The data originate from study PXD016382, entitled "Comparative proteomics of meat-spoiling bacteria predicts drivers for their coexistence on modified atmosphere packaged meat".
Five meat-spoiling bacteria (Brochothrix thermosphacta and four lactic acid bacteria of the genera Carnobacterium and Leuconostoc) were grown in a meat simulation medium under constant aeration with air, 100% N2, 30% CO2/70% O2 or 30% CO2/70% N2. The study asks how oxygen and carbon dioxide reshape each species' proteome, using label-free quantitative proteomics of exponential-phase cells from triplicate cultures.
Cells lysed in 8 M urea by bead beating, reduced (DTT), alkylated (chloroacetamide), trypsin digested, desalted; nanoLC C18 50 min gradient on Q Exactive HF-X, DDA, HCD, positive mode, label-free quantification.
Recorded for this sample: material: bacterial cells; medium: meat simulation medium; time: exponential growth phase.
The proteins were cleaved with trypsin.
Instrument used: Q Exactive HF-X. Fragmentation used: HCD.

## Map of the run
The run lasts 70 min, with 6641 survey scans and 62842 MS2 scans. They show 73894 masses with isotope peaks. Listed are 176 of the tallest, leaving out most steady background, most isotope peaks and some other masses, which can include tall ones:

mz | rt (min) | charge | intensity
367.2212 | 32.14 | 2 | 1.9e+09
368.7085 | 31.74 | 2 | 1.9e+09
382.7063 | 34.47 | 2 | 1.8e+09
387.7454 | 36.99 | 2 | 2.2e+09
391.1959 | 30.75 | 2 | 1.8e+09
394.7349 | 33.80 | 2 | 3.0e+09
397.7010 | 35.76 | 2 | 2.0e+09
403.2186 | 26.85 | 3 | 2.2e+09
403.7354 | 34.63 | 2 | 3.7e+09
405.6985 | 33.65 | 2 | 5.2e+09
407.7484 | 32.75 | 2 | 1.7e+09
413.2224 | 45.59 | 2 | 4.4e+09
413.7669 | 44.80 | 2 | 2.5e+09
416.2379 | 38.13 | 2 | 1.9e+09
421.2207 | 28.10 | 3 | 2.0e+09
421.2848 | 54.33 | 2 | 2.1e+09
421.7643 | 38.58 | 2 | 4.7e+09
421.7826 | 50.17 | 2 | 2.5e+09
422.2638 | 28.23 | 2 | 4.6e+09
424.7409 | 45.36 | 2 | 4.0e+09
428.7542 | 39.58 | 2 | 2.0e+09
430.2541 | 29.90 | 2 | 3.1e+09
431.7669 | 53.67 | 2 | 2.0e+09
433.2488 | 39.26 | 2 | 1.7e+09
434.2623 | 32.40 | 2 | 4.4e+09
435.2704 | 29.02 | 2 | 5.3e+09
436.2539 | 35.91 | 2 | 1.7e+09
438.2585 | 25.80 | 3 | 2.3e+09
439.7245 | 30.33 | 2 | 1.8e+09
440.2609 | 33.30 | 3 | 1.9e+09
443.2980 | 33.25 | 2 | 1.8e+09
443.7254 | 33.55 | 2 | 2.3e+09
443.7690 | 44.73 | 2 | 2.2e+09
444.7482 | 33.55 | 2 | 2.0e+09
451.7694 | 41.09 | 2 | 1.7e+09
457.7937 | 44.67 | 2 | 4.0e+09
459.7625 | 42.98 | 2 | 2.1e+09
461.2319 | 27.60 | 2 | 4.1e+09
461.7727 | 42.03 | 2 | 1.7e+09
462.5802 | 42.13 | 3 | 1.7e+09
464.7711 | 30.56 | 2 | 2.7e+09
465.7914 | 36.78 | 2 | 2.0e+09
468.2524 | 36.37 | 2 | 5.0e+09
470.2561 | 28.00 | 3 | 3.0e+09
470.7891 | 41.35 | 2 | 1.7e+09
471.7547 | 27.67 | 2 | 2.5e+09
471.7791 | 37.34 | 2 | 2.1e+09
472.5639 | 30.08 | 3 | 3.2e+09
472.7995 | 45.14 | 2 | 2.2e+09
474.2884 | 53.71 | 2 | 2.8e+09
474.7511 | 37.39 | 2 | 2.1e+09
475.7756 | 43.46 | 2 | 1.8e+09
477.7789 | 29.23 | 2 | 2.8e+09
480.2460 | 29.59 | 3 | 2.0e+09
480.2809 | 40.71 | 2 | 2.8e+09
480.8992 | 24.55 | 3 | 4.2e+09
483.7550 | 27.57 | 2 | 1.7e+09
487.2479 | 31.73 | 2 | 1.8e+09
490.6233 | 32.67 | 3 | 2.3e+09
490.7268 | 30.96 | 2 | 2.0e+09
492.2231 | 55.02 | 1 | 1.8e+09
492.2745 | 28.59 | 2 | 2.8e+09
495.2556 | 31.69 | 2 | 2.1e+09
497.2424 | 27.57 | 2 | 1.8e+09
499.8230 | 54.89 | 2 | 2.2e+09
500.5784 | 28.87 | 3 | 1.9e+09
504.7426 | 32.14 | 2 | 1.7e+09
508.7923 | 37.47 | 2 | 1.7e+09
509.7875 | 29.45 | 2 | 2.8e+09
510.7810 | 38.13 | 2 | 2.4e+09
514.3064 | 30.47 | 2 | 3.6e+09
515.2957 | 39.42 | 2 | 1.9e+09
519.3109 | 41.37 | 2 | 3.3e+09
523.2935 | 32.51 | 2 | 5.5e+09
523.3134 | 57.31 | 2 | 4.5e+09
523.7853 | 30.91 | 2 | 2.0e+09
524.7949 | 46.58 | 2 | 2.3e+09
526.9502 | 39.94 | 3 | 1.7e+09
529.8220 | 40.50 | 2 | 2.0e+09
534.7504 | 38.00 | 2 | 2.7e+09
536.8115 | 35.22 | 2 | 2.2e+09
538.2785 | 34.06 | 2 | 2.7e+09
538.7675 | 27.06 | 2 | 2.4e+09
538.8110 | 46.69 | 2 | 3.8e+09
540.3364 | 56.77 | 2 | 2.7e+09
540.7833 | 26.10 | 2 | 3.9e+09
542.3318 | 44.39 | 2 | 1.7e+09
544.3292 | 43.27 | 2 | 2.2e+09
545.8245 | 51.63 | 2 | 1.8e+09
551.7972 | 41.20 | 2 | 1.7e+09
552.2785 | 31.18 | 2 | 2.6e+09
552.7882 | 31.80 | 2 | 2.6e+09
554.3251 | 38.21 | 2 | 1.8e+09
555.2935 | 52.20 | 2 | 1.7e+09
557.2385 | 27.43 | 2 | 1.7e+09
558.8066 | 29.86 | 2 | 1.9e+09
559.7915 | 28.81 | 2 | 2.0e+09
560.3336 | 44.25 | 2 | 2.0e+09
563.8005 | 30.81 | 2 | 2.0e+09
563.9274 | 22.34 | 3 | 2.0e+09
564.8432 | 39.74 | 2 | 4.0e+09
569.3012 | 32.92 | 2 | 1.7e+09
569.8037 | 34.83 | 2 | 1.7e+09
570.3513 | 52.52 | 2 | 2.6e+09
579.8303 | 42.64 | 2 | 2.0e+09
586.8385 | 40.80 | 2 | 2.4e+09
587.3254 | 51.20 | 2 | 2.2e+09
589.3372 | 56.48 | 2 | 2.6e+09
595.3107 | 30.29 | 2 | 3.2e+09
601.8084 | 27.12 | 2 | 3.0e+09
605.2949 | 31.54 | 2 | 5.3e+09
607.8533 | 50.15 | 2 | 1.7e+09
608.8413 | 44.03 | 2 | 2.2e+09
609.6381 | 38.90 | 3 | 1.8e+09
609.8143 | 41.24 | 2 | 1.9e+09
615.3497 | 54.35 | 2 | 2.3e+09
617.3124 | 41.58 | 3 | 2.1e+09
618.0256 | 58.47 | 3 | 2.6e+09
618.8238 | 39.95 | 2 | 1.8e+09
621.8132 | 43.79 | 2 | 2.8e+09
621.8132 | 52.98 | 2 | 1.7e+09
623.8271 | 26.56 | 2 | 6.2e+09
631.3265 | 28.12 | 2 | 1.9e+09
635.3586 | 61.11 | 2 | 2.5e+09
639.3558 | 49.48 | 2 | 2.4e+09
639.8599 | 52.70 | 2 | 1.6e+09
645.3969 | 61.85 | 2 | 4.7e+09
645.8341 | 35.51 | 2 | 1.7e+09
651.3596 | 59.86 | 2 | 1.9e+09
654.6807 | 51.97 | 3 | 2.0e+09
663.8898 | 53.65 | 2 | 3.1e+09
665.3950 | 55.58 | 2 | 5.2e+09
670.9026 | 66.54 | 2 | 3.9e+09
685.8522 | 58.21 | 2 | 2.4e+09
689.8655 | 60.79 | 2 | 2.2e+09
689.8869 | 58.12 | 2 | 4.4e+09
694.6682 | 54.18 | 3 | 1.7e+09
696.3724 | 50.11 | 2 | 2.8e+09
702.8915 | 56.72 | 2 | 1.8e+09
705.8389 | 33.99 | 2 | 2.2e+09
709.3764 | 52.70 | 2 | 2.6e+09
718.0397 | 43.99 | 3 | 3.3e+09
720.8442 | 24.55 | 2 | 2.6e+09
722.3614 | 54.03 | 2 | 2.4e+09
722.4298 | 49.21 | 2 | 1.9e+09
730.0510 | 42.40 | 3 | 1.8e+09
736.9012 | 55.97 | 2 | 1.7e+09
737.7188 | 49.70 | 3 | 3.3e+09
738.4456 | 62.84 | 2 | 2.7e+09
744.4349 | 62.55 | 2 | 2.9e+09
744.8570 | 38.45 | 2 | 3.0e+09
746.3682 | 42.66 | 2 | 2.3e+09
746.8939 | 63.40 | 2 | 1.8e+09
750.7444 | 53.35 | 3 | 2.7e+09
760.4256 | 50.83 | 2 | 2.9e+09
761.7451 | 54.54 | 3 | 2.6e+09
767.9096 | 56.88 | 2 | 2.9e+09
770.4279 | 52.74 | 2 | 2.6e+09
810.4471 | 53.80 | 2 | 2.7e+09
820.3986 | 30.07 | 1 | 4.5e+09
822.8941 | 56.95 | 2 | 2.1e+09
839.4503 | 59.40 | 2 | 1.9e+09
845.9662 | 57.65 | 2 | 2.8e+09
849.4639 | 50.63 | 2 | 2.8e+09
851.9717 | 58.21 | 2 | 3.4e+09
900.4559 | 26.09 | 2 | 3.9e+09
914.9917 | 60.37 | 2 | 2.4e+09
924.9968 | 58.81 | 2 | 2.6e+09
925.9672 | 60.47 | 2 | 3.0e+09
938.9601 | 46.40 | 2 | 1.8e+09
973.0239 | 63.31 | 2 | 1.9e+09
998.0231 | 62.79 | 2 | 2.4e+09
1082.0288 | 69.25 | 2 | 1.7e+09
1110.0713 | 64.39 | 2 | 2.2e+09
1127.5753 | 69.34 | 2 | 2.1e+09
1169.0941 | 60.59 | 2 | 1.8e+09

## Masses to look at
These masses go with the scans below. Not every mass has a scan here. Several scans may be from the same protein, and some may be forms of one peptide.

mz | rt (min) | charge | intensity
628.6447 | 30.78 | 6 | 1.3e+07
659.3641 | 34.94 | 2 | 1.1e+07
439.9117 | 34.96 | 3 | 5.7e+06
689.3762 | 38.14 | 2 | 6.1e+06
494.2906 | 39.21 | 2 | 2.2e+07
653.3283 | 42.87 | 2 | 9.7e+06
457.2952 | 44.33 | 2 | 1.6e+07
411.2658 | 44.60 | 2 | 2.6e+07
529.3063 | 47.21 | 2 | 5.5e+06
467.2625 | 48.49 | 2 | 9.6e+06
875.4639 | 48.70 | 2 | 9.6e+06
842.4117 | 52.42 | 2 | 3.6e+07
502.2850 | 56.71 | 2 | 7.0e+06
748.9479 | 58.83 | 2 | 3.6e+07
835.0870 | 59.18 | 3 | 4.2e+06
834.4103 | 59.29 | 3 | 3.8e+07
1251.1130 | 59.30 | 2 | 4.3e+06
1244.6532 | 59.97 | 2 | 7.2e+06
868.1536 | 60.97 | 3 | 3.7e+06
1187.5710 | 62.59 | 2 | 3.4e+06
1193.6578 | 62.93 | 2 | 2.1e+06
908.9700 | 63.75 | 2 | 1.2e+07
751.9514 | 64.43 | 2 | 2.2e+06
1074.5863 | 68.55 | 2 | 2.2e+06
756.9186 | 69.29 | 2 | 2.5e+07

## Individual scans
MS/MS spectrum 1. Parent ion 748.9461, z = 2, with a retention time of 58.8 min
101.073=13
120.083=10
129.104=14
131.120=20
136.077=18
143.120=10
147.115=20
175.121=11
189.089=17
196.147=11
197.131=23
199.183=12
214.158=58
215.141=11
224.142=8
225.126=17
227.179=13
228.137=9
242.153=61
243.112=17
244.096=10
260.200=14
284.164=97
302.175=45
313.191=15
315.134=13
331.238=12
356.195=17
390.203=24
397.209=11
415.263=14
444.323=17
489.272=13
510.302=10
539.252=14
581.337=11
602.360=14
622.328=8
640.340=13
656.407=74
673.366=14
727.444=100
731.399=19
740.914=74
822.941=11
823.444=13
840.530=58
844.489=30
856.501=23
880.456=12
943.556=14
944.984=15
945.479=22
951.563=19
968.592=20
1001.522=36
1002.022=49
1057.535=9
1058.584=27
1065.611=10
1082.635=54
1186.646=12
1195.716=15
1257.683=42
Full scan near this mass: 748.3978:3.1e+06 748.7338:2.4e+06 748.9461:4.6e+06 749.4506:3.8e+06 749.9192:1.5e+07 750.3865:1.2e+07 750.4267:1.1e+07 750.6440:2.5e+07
Call: STLLNQIAPDLALK
Confidence: 99%
Labelled peaks:
immonium Q: 101.073
y1-H2O+: 129.104
y1+: 147.115
b2+: 189.089
y2+: 260.200
b3-H2O+: 284.164
b3+: 302.175
y3+: 331.238
int LNQ: 356.195
b4+: 415.263
y4+: 444.323
int PDLAL: 510.302
b6-NH3+: 640.340
y6+: 656.407
y7+: 727.444
y8+: 840.530
y9-NH3+: 951.563
y9+: 968.592
y10-NH3+: 1065.611
y10+: 1082.635
y11+: 1195.716
Probable co-eluting peptide: QIAQDVLELVGGEK [z=2] - b2+ 242.153, b3+ 313.191, y4+ 390.203, y5+ 489.272, y6+ 602.360, y7+ 731.399, y8+ 844.489, y9+ 943.556, y10+ 1058.584, y11+ 1186.646, y12+ 1257.683

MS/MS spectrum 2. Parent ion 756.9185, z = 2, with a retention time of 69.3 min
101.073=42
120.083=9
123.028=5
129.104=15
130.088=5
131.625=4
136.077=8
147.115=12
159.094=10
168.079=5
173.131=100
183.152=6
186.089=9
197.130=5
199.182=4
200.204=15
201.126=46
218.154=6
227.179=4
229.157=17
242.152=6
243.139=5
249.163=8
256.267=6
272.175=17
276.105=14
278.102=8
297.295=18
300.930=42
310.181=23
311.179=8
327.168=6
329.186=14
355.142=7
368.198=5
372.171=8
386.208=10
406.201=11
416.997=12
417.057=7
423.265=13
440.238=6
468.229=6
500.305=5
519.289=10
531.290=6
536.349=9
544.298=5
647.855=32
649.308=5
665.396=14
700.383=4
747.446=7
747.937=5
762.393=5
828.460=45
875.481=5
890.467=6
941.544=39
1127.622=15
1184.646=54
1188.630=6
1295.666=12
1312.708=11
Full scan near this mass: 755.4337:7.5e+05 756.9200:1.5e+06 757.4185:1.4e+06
Call: SLQGWIYELLYK
Confidence: 99%
Labelled peaks:
immonium Q: 101.073
y1-H2O+: 129.104
y1-NH3+: 130.088
immonium Y: 136.077
y1+: 147.115
immonium W: 159.094
a2+: 173.131
int QG: 186.089
int LL-CO: 199.182
b2+: 201.126
int LL: 227.179
int LQ: 242.152
int EL: 243.139
y2+: 310.181
b3-H2O+: 311.179
b3+: 329.186
b4-H2O+: 368.198
int QGW: 372.171
b4+: 386.208
int IYE: 406.201
y3+: 423.265
int IYEL: 519.289
y4+: 536.349
y10-H2O++: 647.855
y5+: 665.396
y6+: 828.460
y7+: 941.544
y8+: 1127.622
y9+: 1184.646
y10+: 1312.708

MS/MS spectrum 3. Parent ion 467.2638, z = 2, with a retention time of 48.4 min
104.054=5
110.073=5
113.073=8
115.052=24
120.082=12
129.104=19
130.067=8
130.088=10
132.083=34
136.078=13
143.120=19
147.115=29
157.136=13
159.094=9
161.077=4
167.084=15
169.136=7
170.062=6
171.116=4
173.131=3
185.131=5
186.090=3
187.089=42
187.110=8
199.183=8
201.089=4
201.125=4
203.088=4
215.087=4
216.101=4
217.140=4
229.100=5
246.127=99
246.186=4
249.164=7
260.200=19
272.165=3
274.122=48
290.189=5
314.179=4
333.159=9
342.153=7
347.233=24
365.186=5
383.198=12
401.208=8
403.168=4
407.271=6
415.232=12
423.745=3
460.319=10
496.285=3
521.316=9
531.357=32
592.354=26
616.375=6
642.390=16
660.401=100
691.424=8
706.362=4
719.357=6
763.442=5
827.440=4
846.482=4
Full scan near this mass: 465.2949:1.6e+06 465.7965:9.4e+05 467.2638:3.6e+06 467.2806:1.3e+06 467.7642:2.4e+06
Call: SWEALSLK
Confidence: 99%
Labelled peaks:
y1-H2O+: 129.104
y1-NH3+: 130.088
y1+: 147.115
int AL-CO: 157.136
immonium W: 159.094
int LS-CO: 173.131
int AL: 185.131
int EA: 201.089
int LS: 201.125
a2+: 246.127
y2+: 260.200
int ALS: 272.165
b2+: 274.122
y3+: 347.233
int EALS: 401.208
b3+: 403.168
y7-NH3++: 415.232
y7++: 423.745
y4+: 460.319
y5+: 531.357
y6-H2O+: 642.390
y6+: 660.401
y7+: 846.482

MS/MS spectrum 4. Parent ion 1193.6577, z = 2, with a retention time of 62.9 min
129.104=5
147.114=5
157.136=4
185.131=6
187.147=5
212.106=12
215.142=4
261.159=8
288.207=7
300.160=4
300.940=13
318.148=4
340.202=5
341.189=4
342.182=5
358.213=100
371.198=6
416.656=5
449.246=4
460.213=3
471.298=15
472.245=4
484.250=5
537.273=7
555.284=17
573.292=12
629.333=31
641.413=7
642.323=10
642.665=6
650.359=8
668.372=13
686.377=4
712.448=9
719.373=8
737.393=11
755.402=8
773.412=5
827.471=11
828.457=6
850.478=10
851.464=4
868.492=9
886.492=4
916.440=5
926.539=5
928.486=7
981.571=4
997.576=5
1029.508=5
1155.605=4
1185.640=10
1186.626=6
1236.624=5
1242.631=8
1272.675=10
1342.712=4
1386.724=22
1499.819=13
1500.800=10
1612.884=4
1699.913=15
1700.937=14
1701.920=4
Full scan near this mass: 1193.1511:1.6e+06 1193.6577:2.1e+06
Call: ALADTTISLINSGMAVDAGLIPNK at M+1
Confidence: 99%
Labelled peaks:
y1-H2O+: 129.104
y1+: 147.114
a2+: 157.136
b2+: 185.131
int TI-CO: 187.147
int PN: 212.106
int TI: 215.142
y2+: 261.159
int LAD: 300.160
y3-H2O+: 340.202
y3-NH3+: 341.189
y3+: 358.213
b4+: 371.198
y4+: 471.298
b5+: 472.245
b6-H2O+: 555.284
b6+: 573.292
y6+: 641.413
b7-H2O+: 668.372
b7+: 686.377
y7+: 712.448
b8-H2O+: 755.402
b8+: 773.412
y8+: 827.471
b9-H2O+: 868.492
b9+: 886.492
y9+: 926.539
b10-H2O+: 981.571
y10+: 997.576
y12+: 1185.640
y13+: 1272.675
y14+: 1386.724
y15+: 1499.819
y16+: 1612.884
y17+: 1699.913

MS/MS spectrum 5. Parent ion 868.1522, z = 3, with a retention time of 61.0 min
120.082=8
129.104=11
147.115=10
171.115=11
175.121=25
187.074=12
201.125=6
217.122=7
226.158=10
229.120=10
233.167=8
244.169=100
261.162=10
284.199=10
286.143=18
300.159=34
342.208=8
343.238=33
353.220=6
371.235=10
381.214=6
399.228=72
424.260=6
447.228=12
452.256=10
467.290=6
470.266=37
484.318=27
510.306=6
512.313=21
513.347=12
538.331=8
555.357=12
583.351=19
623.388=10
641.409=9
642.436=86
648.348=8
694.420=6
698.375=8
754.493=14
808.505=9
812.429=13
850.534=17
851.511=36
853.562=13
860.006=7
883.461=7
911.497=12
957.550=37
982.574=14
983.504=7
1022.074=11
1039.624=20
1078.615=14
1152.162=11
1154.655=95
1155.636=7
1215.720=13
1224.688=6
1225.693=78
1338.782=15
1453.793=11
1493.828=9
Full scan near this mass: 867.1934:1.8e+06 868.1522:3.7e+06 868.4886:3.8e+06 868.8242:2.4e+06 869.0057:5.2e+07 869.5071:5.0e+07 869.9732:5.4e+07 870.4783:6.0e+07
Call: DAIFLEPIDGTSKPYINIIVANAK
Confidence: 90%
Labelled peaks:
immonium F: 120.082
y1-H2O+: 129.104
y1+: 147.115
b2+: 187.074
y2-NH3+: 201.125
b3+: 300.159
b4+: 447.228
y18++: 957.550
y19++: 1022.074
y20++: 1078.615
y11+: 1215.720
Probable co-eluting peptide: LGLDLANGEVLQAVVPK [z=2] - b2+ 171.115, y2+ 244.169, b3+ 284.199, y3+ 343.238, b4+ 399.228, b5+ 512.313, y5+ 513.347, b6+ 583.351, y6+ 641.409, y7+ 754.493, y8+ 853.562, b9+ 883.461, y10+ 1039.624

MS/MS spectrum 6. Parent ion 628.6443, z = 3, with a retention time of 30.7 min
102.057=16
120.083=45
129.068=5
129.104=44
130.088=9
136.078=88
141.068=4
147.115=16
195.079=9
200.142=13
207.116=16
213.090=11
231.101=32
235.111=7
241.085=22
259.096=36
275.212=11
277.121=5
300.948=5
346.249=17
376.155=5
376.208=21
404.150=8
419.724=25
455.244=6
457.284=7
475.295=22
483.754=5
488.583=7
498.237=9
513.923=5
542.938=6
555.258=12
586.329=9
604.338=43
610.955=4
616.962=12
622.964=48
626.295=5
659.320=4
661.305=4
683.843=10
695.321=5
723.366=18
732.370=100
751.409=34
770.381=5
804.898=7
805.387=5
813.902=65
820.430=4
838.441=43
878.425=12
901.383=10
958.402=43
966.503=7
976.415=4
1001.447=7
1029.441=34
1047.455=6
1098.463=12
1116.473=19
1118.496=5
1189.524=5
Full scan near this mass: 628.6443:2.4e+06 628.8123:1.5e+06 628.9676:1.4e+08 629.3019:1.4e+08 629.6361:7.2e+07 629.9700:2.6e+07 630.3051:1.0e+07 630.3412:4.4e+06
Call: unidentified

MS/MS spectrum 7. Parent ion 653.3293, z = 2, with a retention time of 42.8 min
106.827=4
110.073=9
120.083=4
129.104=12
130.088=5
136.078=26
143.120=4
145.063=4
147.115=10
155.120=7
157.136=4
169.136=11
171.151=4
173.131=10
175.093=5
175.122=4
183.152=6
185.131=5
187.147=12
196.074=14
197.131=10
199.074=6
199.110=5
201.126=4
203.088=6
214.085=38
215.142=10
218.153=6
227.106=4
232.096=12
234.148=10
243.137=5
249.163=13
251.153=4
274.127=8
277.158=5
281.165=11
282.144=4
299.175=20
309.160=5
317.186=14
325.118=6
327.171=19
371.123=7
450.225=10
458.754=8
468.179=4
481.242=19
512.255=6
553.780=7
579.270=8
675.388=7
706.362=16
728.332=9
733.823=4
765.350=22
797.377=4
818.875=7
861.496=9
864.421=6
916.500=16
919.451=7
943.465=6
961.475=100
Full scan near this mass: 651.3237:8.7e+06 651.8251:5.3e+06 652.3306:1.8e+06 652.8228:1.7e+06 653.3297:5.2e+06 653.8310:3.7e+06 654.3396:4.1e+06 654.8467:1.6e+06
Call: GSSIPVWETDSK
Confidence: 99%
Labelled peaks:
y1-H2O+: 129.104
y1-NH3+: 130.088
b2+: 145.063
y1+: 147.115
int PV-CO: 169.136
int SI-CO: 173.131
int PV: 197.131
int SI: 201.126
b3-H2O+: 214.085
b3+: 232.096
y2+: 234.148
b4-H2O+: 327.171
y4+: 450.225
y8++: 481.242
int PVWE: 512.255
y5+: 579.270
int PVWETD: 728.332
y6+: 765.350
y7+: 864.421
y8-H2O+: 943.465
y8+: 961.475

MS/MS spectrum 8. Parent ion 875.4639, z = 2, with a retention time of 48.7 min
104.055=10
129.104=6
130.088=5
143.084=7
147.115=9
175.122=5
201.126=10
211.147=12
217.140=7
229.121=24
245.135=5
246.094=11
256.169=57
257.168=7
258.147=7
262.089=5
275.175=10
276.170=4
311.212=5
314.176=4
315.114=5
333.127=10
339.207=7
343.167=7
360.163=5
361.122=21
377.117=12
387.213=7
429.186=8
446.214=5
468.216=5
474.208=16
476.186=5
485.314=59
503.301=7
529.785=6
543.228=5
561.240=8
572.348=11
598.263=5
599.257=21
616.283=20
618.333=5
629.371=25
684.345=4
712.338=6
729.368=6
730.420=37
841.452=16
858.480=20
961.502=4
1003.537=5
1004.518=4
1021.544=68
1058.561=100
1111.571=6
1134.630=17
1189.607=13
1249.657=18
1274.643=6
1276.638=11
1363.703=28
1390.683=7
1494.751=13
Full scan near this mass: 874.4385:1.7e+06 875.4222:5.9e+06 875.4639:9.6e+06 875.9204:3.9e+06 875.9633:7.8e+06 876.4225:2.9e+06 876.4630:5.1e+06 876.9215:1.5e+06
Call: AAIMNDIYQTGSPLQK
Confidence: 90%
Labelled peaks:
immonium M: 104.055
y1-H2O+: 129.104
y1-NH3+: 130.088
b2+: 143.084
y1+: 147.115
int PL: 211.147
int IM-CO: 217.140
int IM: 245.135
int MN: 246.094
b3+: 256.169
y2-NH3+: 258.147
y2+: 275.175
int PLQ: 339.207
int NDI: 343.167
int MND: 361.122
b4+: 387.213
y4+: 485.314
y5+: 572.348
b6-NH3+: 599.257
b6+: 616.283
y6+: 629.371
b7-NH3+: 712.338
b7+: 729.368
y7+: 730.420
y8-NH3+: 841.452
y8+: 858.480
y9-H2O+: 1003.537
y9-NH3+: 1004.518
y9+: 1021.544
y10+: 1134.630
y11+: 1249.657
y12+: 1363.703
y13+: 1494.751
Probable co-eluting peptide: VEMNSMPTELDQVTR [z=2] - y1+ 175.122, b2+ 229.121, y2+ 276.170, b3+ 360.163, b4+ 474.208, y4+ 503.301, b5+ 561.240, y5+ 618.333, y8+ 961.502, y9+ 1058.561, y10+ 1189.607, y11+ 1276.638, y12+ 1390.683

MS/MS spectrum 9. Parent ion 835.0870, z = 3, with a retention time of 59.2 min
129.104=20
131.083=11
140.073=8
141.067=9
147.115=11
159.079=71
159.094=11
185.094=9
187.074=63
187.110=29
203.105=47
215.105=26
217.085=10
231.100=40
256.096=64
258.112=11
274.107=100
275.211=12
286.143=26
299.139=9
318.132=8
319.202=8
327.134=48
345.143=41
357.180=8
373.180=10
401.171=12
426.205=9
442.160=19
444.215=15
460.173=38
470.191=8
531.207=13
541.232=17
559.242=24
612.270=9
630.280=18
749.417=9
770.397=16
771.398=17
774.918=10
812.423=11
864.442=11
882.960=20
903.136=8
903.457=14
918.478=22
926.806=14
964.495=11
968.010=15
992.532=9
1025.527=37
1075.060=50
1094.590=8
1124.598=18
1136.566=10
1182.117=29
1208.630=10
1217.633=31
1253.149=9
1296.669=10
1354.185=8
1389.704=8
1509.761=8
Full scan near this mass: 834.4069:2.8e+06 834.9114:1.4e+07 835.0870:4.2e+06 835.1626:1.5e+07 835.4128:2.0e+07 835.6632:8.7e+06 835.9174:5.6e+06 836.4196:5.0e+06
Call: TESEQYAAIN(deam)WNSFEDILDKK at M+1
Confidence: 60%
Alternatives: TESEQYAAINWNSFEDILDKK at M+2, probability 5%
Either deamidation, or the instrument picked a heavier isotope.
Labelled peaks, assuming the first:
y1-H2O+: 129.104
y1+: 147.115
immonium W: 159.094
y3-NH3++: 187.110
a2+: 203.105
b2+: 231.100
y2+: 275.211
b3+: 318.132
y15++: 882.960
y16++: 964.495
y9+: 1094.590
y19++: 1136.566
y10+: 1208.630

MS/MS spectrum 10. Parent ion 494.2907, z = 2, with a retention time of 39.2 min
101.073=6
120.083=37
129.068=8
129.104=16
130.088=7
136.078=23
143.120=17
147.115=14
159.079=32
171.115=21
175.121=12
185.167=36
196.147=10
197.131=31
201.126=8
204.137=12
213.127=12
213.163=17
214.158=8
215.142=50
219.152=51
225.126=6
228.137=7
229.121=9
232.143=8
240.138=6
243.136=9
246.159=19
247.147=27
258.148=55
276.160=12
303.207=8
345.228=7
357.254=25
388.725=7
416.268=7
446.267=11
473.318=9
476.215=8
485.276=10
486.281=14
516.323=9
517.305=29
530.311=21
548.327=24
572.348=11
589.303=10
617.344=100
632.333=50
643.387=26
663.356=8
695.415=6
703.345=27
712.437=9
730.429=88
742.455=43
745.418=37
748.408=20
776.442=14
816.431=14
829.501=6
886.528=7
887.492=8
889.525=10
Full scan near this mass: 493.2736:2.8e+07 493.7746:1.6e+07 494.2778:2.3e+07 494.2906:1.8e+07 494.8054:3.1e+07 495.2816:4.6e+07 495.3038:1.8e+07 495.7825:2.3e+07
Call: TGVISNALGR
Confidence: 99%
Labelled peaks:
b2+: 159.079
y1+: 175.121
y2+: 232.143
b3-H2O+: 240.138
b3+: 258.148
y3+: 345.228
y4+: 416.268
y5+: 530.311
y6+: 617.344
y7+: 730.429
y8+: 829.501
y9+: 886.528
Probable co-eluting peptide: VAINIDDAR [z=2] - b2+ 171.115, y2+ 246.159, y4+ 476.215, y5+ 589.303, y6+ 703.345, y7+ 816.431

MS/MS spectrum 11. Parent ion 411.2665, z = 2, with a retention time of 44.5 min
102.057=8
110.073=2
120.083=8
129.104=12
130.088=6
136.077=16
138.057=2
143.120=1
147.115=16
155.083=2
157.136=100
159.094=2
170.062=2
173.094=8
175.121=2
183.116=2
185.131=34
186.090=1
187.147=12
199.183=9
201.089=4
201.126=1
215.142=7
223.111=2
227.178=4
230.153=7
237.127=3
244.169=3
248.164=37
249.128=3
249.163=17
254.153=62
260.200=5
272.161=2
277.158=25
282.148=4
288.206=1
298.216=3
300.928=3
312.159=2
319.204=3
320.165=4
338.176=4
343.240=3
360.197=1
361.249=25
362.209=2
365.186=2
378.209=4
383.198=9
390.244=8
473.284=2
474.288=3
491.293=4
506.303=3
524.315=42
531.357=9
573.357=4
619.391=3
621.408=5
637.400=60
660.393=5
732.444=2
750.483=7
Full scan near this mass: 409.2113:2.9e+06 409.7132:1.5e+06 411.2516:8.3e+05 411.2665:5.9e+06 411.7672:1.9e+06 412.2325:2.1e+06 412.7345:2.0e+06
Call: ALIYLTK
Confidence: 99%
Labelled peaks:
y1-H2O+: 129.104
y1-NH3+: 130.088
immonium Y: 136.077
y1+: 147.115
a2+: 157.136
b2+: 185.131
int LT-CO: 187.147
int LI-CO: 199.183
int LT: 215.142
int LI: 227.178
y2-H2O+: 230.153
y2+: 248.164
int IY-CO: 249.163
int IY: 277.158
b3+: 298.216
y5++: 319.204
y3-H2O+: 343.240
int YLT-H2O: 360.197
y3+: 361.249
int YLT: 378.209
int LIY: 390.244
int IYLT: 491.293
y4-H2O+: 506.303
y4+: 524.315
y5-H2O+: 619.391
y5+: 637.400
y6+: 750.483

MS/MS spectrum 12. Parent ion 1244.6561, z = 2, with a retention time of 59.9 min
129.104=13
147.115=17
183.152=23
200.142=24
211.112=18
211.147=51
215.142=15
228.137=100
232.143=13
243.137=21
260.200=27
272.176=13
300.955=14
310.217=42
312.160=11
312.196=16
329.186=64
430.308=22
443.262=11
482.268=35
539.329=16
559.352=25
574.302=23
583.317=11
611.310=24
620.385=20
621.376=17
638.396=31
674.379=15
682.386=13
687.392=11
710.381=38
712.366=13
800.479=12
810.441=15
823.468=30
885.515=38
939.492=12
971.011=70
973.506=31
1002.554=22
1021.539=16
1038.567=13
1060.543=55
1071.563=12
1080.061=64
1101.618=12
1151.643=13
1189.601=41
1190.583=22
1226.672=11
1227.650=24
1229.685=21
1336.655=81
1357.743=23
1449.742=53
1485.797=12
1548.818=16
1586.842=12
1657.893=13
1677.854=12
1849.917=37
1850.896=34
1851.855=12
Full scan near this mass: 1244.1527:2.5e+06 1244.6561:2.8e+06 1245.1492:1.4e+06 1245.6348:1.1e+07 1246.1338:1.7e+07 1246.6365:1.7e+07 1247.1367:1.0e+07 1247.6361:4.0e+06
Call: NLTPLVGDEVIFESGNQDEGILK at M+1
Confidence: 99%
Labelled peaks:
y1-H2O+: 129.104
y1+: 147.115
int PL-CO: 183.152
a2+: 200.142
b2-NH3+: 211.112
int PL: 211.147
int LT: 215.142
b2+: 228.137
y2+: 260.200
int PLV: 310.217
b3-NH3+: 312.160
int LTP: 312.196
b3+: 329.186
y4+: 430.308
int PLVGD: 482.268
b5+: 539.329
y5+: 559.352
int PLVGDE: 611.310
b6-H2O+: 620.385
b6+: 638.396
y6+: 674.379
b8+: 810.441
b9+: 939.492
y9+: 973.506
b10-NH3+: 1021.539
b10+: 1038.567
y10+: 1060.543
y20++: 1080.061
b11+: 1151.643
y12+: 1336.655
y13+: 1449.742
y14+: 1548.818
y15+: 1677.854
y17+: 1849.917

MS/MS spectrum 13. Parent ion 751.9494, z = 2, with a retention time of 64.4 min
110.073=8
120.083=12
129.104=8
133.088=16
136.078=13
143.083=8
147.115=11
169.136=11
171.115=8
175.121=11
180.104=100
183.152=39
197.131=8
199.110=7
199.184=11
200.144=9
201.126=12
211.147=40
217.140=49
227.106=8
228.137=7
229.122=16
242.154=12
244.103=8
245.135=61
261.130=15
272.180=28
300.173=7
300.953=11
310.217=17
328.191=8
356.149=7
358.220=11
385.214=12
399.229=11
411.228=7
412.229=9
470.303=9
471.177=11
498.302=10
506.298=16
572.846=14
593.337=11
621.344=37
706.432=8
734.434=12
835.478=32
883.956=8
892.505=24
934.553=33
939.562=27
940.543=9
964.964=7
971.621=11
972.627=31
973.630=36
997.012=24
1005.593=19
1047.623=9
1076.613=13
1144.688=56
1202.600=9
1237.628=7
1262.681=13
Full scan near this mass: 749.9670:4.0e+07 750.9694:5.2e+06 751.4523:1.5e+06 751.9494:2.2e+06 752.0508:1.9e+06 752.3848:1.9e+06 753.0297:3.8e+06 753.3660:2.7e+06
Call: LGIDVIWLSPVYK
Confidence: 90%
Labelled peaks:
y1-H2O+: 129.104
immonium Y: 136.078
y1+: 147.115
b2+: 171.115
b4+: 399.229
a5+: 470.303
b5+: 498.302
y5+: 593.337
y7+: 892.505
y8+: 1005.593

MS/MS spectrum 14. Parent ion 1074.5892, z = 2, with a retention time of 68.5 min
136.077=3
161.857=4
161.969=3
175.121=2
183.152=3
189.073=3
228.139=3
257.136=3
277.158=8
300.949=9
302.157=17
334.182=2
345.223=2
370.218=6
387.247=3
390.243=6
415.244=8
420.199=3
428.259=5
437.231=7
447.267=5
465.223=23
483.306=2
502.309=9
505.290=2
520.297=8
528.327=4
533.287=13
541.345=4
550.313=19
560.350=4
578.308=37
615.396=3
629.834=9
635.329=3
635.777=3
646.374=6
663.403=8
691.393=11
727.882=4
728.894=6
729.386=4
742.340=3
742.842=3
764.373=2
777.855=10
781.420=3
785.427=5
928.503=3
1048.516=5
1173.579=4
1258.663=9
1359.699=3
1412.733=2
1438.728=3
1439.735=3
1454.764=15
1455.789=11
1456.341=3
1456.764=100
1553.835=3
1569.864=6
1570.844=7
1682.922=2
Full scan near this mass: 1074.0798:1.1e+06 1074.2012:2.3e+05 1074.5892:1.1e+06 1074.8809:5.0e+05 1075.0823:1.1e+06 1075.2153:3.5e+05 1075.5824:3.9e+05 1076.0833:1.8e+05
Call: GMLYLIPTPIGNLEDMTIR at M+1
Confidence: 99%
Labelled peaks:
immonium Y: 136.077
y1+: 175.121
b2+: 189.073
int NL: 228.139
int LY: 277.158
b3+: 302.157
int LYL: 390.243
a4+: 437.231
b4+: 465.223
y4+: 520.297
a5+: 550.313
b5+: 578.308
y11++: 629.834
y5+: 635.329
a6+: 663.403
b6+: 691.393
y13++: 728.894
y6+: 764.373
y14++: 785.427
y9+: 1048.516
y11+: 1258.663
y12+: 1359.699
y13-NH3+: 1439.735
y13+: 1456.764
y14+: 1569.864
y15+: 1682.922

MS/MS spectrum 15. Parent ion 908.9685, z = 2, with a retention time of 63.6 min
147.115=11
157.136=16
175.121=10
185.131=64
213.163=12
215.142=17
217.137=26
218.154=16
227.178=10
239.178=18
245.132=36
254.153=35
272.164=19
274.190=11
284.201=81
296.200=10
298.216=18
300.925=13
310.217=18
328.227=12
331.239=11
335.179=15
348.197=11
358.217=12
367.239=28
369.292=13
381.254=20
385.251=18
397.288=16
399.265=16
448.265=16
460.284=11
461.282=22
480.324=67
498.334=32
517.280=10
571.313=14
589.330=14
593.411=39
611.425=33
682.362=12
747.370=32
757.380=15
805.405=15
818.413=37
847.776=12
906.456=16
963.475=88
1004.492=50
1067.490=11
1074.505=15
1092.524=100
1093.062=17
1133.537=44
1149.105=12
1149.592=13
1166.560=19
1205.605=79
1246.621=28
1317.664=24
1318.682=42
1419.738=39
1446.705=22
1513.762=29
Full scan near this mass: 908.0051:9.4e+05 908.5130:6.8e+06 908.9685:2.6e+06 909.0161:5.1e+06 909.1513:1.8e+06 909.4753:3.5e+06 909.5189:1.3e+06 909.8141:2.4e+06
Call: GTLVEALEWATENEVR
Confidence: 99%
Labelled peaks:
y1+: 175.121
b3-H2O+: 254.153
b3+: 272.164
y2+: 274.190
y4+: 517.280
b6+: 571.313
y6+: 747.370
y7+: 818.413
y8+: 1004.492
y9+: 1133.537
y10+: 1246.621
y11+: 1317.664
y12+: 1446.705
Probable co-eluting peptide: IAVLTLIEGTTDEEIAK [z=2] - y1+ 147.115, b2+ 185.131, y2+ 218.154, b3+ 284.201, y3+ 331.239, b4+ 397.288, y4+ 460.284, b5+ 498.334, y5+ 589.330, y7+ 805.405, y8+ 906.456, y9+ 963.475, y10+ 1092.524, y11+ 1205.605, y12+ 1318.682, y13+ 1419.738

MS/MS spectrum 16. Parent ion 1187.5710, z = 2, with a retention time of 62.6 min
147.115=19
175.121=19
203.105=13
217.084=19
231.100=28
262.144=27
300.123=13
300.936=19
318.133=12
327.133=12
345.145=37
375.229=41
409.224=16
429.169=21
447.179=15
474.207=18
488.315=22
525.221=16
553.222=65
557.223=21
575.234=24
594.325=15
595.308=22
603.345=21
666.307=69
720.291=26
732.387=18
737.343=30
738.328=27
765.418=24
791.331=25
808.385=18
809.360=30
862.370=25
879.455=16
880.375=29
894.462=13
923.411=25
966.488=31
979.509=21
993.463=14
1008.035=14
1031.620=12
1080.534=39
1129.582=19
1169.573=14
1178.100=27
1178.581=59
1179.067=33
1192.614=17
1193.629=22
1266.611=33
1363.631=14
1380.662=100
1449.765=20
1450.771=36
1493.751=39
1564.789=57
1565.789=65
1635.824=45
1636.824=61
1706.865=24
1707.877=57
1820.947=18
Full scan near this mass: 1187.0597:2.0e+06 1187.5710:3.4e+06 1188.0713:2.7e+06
Call: TESEQYAAINWNSFEDILDK at M+1
Confidence: 99%
Labelled peaks:
y1+: 147.115
a2+: 203.105
int ES: 217.084
b2+: 231.100
y2+: 262.144
b3-H2O+: 300.123
b3+: 318.133
int SEQ-H2O: 327.133
int SEQ: 345.145
y3+: 375.229
b4-H2O+: 429.169
b4+: 447.179
y4+: 488.315
b5-H2O+: 557.223
b5+: 575.234
y5+: 603.345
b6-H2O+: 720.291
y6+: 732.387
b7-H2O+: 791.331
b8-H2O+: 862.370
y7+: 879.455
b8+: 880.375
y8+: 966.488
b9+: 993.463
y9+: 1080.534
y10+: 1266.611
y11-NH3+: 1363.631
y11+: 1380.662
y12+: 1493.751
y13+: 1564.789
y13+ iso1: 1565.789
y14+: 1635.824
y14+ iso1: 1636.824

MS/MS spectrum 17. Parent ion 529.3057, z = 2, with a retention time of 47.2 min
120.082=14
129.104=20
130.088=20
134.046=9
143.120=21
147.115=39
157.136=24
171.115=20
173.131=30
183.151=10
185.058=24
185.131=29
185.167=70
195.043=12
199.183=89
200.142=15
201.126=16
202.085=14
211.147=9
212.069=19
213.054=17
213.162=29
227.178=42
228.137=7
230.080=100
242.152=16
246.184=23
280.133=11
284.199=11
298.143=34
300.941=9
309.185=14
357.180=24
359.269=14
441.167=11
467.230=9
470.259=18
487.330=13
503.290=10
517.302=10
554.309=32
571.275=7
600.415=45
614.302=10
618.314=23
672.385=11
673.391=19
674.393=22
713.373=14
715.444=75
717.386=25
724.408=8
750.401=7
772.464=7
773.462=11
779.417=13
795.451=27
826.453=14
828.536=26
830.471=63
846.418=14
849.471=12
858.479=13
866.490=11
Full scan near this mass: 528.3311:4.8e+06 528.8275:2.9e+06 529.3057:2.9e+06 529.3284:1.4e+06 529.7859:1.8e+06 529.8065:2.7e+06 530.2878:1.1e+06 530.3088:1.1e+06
Call: DNIDLQIVK
Confidence: 99%
Labelled peaks:
y1-H2O+: 129.104
y1-NH3+: 130.088
y1+: 147.115
a2+: 202.085
b2-H2O+: 212.069
b2-NH3+: 213.054
b2+: 230.080
y2+: 246.184
int DLQ: 357.180
y3+: 359.269
b4-NH3+: 441.167
y4+: 487.330
b5+: 571.275
y5+: 600.415
y6+: 715.444
y7+: 828.536
Probable co-eluting peptide: IILVDENLK [z=2] - b2+ 227.178, y4+ 503.290, y5+ 618.314, y6+ 717.386, y7+ 830.471

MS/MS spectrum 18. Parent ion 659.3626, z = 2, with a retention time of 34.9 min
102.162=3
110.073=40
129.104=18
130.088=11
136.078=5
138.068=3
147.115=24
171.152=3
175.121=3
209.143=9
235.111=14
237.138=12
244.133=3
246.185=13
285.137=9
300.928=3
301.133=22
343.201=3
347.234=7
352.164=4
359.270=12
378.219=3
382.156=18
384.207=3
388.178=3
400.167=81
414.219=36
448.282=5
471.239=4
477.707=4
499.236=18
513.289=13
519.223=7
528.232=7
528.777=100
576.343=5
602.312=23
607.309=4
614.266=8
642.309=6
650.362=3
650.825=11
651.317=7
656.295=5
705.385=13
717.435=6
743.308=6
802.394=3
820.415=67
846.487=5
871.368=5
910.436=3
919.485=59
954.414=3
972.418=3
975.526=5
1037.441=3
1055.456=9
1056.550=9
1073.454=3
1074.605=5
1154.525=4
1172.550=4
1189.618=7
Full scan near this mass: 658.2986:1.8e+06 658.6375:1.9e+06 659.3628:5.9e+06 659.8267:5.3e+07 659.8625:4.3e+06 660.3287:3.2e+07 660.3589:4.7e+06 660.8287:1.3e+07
Call: KDVEEGTILASR
Confidence: 99%
Labelled peaks:
y1+: 175.121
b2+: 244.133
b3+: 343.201
b10++: 528.777
prec-H2O++: 650.362
y7+: 717.435
y8+: 846.487
y9+: 975.526
b10+: 1056.550
y10+: 1074.605
y11+: 1189.618
Probable co-eluting peptide: DFHVDEQTTVK [z=2] - y1+ 147.115, y2+ 246.185, y3+ 347.234, b3+ 400.167, y4+ 448.282, b4+ 499.236, y5+ 576.343, b5+ 614.266, y6+ 705.385, b6+ 743.308, y7+ 820.415, b7+ 871.368, y8+ 919.485, b8+ 972.418

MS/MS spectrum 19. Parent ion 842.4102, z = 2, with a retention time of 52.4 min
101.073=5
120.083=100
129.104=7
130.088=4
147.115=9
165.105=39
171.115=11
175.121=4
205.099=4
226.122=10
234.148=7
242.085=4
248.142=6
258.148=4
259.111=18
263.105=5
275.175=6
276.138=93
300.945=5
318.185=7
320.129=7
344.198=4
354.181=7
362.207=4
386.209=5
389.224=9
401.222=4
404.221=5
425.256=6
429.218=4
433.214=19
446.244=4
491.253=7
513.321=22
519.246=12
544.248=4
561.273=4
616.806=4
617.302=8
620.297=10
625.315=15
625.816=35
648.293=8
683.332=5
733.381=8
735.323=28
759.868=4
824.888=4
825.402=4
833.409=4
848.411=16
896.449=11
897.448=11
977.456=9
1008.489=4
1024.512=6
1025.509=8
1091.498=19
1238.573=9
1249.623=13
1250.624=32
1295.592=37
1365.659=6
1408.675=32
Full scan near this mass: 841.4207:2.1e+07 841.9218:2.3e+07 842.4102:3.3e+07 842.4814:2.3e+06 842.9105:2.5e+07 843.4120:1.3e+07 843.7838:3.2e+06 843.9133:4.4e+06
Call: FQLGFNELSEDEQK
Confidence: 99%
Labelled peaks:
immonium Q: 101.073
immonium F: 120.083
y1-H2O+: 129.104
y1-NH3+: 130.088
y1+: 147.115
int GF: 205.099
a2+: 248.142
y2-NH3+: 258.148
b2-NH3+: 259.111
y2+: 275.175
b2+: 276.138
y3-H2O+: 386.209
b3+: 389.224
y3+: 404.221
b4-NH3+: 429.218
b4+: 446.244
y4+: 519.246
y5+: 648.293
y6+: 735.323
y13-H2O++: 759.868
prec-H2O++: 833.409
y7+: 848.411
y8+: 977.456
y9+: 1091.498
y10+: 1238.573
y11+: 1295.592
y12+: 1408.675
Probable co-eluting peptide: IGFDPQQYIEEQSK [z=2] - b2+ 171.115, y2+ 234.148, b3+ 318.185, y3+ 362.207, b4+ 433.214, y4+ 491.253, y5+ 620.297, y6+ 733.381, y7+ 896.449, y8+ 1024.512, y10+ 1249.623

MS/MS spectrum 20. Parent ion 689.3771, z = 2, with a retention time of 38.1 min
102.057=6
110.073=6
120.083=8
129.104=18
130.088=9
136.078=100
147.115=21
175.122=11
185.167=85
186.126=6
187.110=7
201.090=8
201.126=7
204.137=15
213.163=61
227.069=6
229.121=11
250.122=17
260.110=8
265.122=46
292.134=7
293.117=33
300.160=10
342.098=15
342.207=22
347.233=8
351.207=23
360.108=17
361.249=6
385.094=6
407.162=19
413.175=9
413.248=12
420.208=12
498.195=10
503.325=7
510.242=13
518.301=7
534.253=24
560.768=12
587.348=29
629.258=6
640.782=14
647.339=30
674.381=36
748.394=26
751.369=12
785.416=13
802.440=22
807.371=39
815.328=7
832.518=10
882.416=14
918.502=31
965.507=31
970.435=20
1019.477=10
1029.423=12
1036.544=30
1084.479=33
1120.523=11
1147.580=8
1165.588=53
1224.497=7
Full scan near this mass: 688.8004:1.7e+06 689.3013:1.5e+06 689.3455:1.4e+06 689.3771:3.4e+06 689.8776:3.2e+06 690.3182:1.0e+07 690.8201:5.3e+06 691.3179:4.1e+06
Call: IVEAYQSPETIK
Confidence: 99%
Labelled peaks:
immonium E: 102.057
y1-H2O+: 129.104
y1-NH3+: 130.088
immonium Y: 136.078
y1+: 147.115
a2+: 185.167
int EA: 201.090
int VE-CO: 201.126
b2+: 213.163
int VE: 229.121
int YQ: 292.134
int VEA: 300.160
b3+: 342.207
y3+: 361.249
b4+: 413.248
y5+: 587.348
y6+: 674.381
y7-NH3+: 785.416
y7+: 802.440
y8+: 965.507
y9+: 1036.544
y10-H2O+: 1147.580
y10+: 1165.588
Probable co-eluting peptide: YENYC(cam)LNGGMR [z=2] - y1+ 175.122, b2+ 293.117, b3+ 407.162, y4+ 420.208, y5+ 534.253, y6+ 647.339, y7+ 807.371, y8+ 970.435, y9+ 1084.479

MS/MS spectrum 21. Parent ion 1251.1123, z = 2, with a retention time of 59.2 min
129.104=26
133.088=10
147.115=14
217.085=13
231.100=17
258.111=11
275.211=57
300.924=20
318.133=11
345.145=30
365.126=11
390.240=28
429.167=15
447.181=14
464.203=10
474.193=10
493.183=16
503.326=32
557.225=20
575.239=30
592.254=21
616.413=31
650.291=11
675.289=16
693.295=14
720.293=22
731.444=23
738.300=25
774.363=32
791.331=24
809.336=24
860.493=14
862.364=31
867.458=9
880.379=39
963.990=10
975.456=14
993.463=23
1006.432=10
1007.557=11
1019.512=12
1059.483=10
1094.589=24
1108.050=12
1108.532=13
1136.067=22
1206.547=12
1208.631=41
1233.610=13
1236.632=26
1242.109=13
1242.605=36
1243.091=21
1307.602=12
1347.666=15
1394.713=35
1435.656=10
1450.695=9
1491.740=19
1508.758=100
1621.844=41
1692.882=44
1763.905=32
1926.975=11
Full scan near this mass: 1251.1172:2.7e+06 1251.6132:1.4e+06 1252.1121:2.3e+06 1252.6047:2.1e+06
Call: TESEQYAAINWNSFEDILDKK
Confidence: 99%
Labelled peaks:
y1-H2O+: 129.104
y1+: 147.115
int ES: 217.085
b2+: 231.100
int EQ: 258.111
y2+: 275.211
b3+: 318.133
int SEQ: 345.145
y3+: 390.240
b4-H2O+: 429.167
b4+: 447.181
int ESEQ: 474.193
y4+: 503.326
b5-H2O+: 557.225
b5+: 575.239
y5+: 616.413
b6-H2O+: 720.293
y6+: 731.444
b6+: 738.300
b7-H2O+: 791.331
b7+: 809.336
y7+: 860.493
b8-H2O+: 862.364
b8+: 880.379
y16++: 963.990
b9-H2O+: 975.456
b9+: 993.463
y8+: 1007.557
y17-NH3++: 1019.512
y9+: 1094.589
y19++: 1136.067
y10+: 1208.631
prec-H2O++: 1242.109
prec-NH3++: 1242.605
y11+: 1394.713
y12-NH3+: 1491.740
y12+: 1508.758
y13+: 1621.844
y14+: 1692.882
y15+: 1763.905
y16+: 1926.975

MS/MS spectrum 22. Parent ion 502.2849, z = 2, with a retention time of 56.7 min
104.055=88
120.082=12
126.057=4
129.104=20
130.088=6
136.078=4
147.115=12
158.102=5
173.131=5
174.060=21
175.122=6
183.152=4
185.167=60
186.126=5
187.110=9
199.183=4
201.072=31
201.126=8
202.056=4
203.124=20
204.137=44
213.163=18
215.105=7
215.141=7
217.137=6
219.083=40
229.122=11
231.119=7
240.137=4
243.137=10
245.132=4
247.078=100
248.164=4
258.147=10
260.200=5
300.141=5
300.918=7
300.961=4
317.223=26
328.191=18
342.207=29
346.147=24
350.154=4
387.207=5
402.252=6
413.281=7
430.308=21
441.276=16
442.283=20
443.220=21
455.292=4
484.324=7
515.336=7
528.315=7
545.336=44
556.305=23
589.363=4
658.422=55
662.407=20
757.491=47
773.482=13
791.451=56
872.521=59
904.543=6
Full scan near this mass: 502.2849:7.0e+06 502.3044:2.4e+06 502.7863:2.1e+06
Call: MDVIDLIGK
Confidence: 99%
Labelled peaks:
immonium M: 104.055
y1-H2O+: 129.104
y1-NH3+: 130.088
y1+: 147.115
int VI-CO: 185.167
y2-H2O+: 186.126
y2-NH3+: 187.110
int ID-CO: 201.126
y2+: 204.137
int VI: 213.163
int DV: 215.105
a2+: 219.083
int ID: 229.122
b2+: 247.078
y3+: 317.223
int DVI: 328.191
int IDL: 342.207
b3+: 346.147
y4-NH3+: 413.281
y4+: 430.308
int VIDL: 441.276
int DVID: 443.220
int IDLI: 455.292
y5-NH3+: 528.315
y5+: 545.336
y6+: 658.422
y7+: 757.491
y8+: 872.521

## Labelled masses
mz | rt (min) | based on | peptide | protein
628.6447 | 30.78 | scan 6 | not assigned | -
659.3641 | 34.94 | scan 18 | KDVEEGTILASR | rsgA
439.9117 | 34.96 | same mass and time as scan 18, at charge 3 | KDVEEGTILASR | rsgA
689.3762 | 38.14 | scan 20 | IVEAYQSPETIK | Lipoprotein (A0AAW9JQH6)
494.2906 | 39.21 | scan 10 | TGVISNALGR | rsgA
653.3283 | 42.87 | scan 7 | GSSIPVWETDSK | Lipoprotein (A0AAW9JQH6)
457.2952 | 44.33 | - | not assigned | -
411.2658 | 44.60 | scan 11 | ALIYLTK | rsgA
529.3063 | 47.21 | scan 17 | DNIDLQIVK | Lipoprotein (A0AAW9JQH6)
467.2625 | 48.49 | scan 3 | SWEALSLK | rsmI
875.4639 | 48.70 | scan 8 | AAIMNDIYQTGSPLQK | nrdF
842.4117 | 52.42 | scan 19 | FQLGFNELSEDEQK | nrdF
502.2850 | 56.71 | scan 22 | MDVIDLIGK | Alpha-glucosidase (A0AAW9K8J2)
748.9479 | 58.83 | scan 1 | STLLNQIAPDLALK | rsgA
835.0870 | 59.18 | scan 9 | TESEQYAAIN(deam)WNSFEDILDKK at M+1 (uncertain) | nrdF, if the peptide is right
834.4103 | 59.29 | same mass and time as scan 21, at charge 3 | TESEQYAAINWNSFEDILDKK | nrdF
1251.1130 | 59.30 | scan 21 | TESEQYAAINWNSFEDILDKK | nrdF
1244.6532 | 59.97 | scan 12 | NLTPLVGDEVIFESGNQDEGILK at M+1 | rsgA
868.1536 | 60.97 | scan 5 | DAIFLEPIDGTSKPYINIIVANAK | Lipoprotein (A0AAW9JQH6)
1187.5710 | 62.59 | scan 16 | TESEQYAAINWNSFEDILDK at M+1 | nrdF
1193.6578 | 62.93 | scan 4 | ALADTTISLINSGMAVDAGLIPNK at M+1 | Lipoprotein (A0AAW9JQH6)
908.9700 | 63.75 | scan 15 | GTLVEALEWATENEVR | rsmI
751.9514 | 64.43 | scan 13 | LGIDVIWLSPVYK | Alpha-glucosidase (A0AAW9K8J2)
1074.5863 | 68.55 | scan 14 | GMLYLIPTPIGNLEDMTIR at M+1 | rsmI
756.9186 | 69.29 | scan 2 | SLQGWIYELLYK | nrdF

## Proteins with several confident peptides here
- Scans 1, 10, 11, 12 and 18: 5 peptides of Small ribosomal subunit biogenesis GTPase RsgA (rsgA, A0AAW9K713). These scans cover residues 38-60, 110-116, 177-200 and 268-279 of its 301 residues.
- Scans 2, 8, 16, 19 and 21: 5 peptides of Ribonucleoside-diphosphate reductase subunit beta (nrdF, A0AAW9JUY4). These scans cover residues 2-22, 136-151 and 204-229 of its 320 residues. Scan 9 may belong here too.
- Scans 3, 14 and 15: 3 peptides of Ribosomal RNA small subunit methyltransferase I (rsmI, A0AAW9JRN8). These scans cover residues 13-31, 209-224 and 246-253 of its 292 residues.
- Scans 4, 5, 7, 17 and 20: 5 peptides of Lipoprotein (RAK27_09635, A0AAW9JQH6). These scans cover residues 60-68, 193-240, 250-261 and 269-280 of its 280 residues.
- Scans 13 and 22: 2 peptides of Alpha-glucosidase (RAK27_08005, A0AAW9K8J2). These scans cover residues 42-54 and 197-205 of its 542 residues.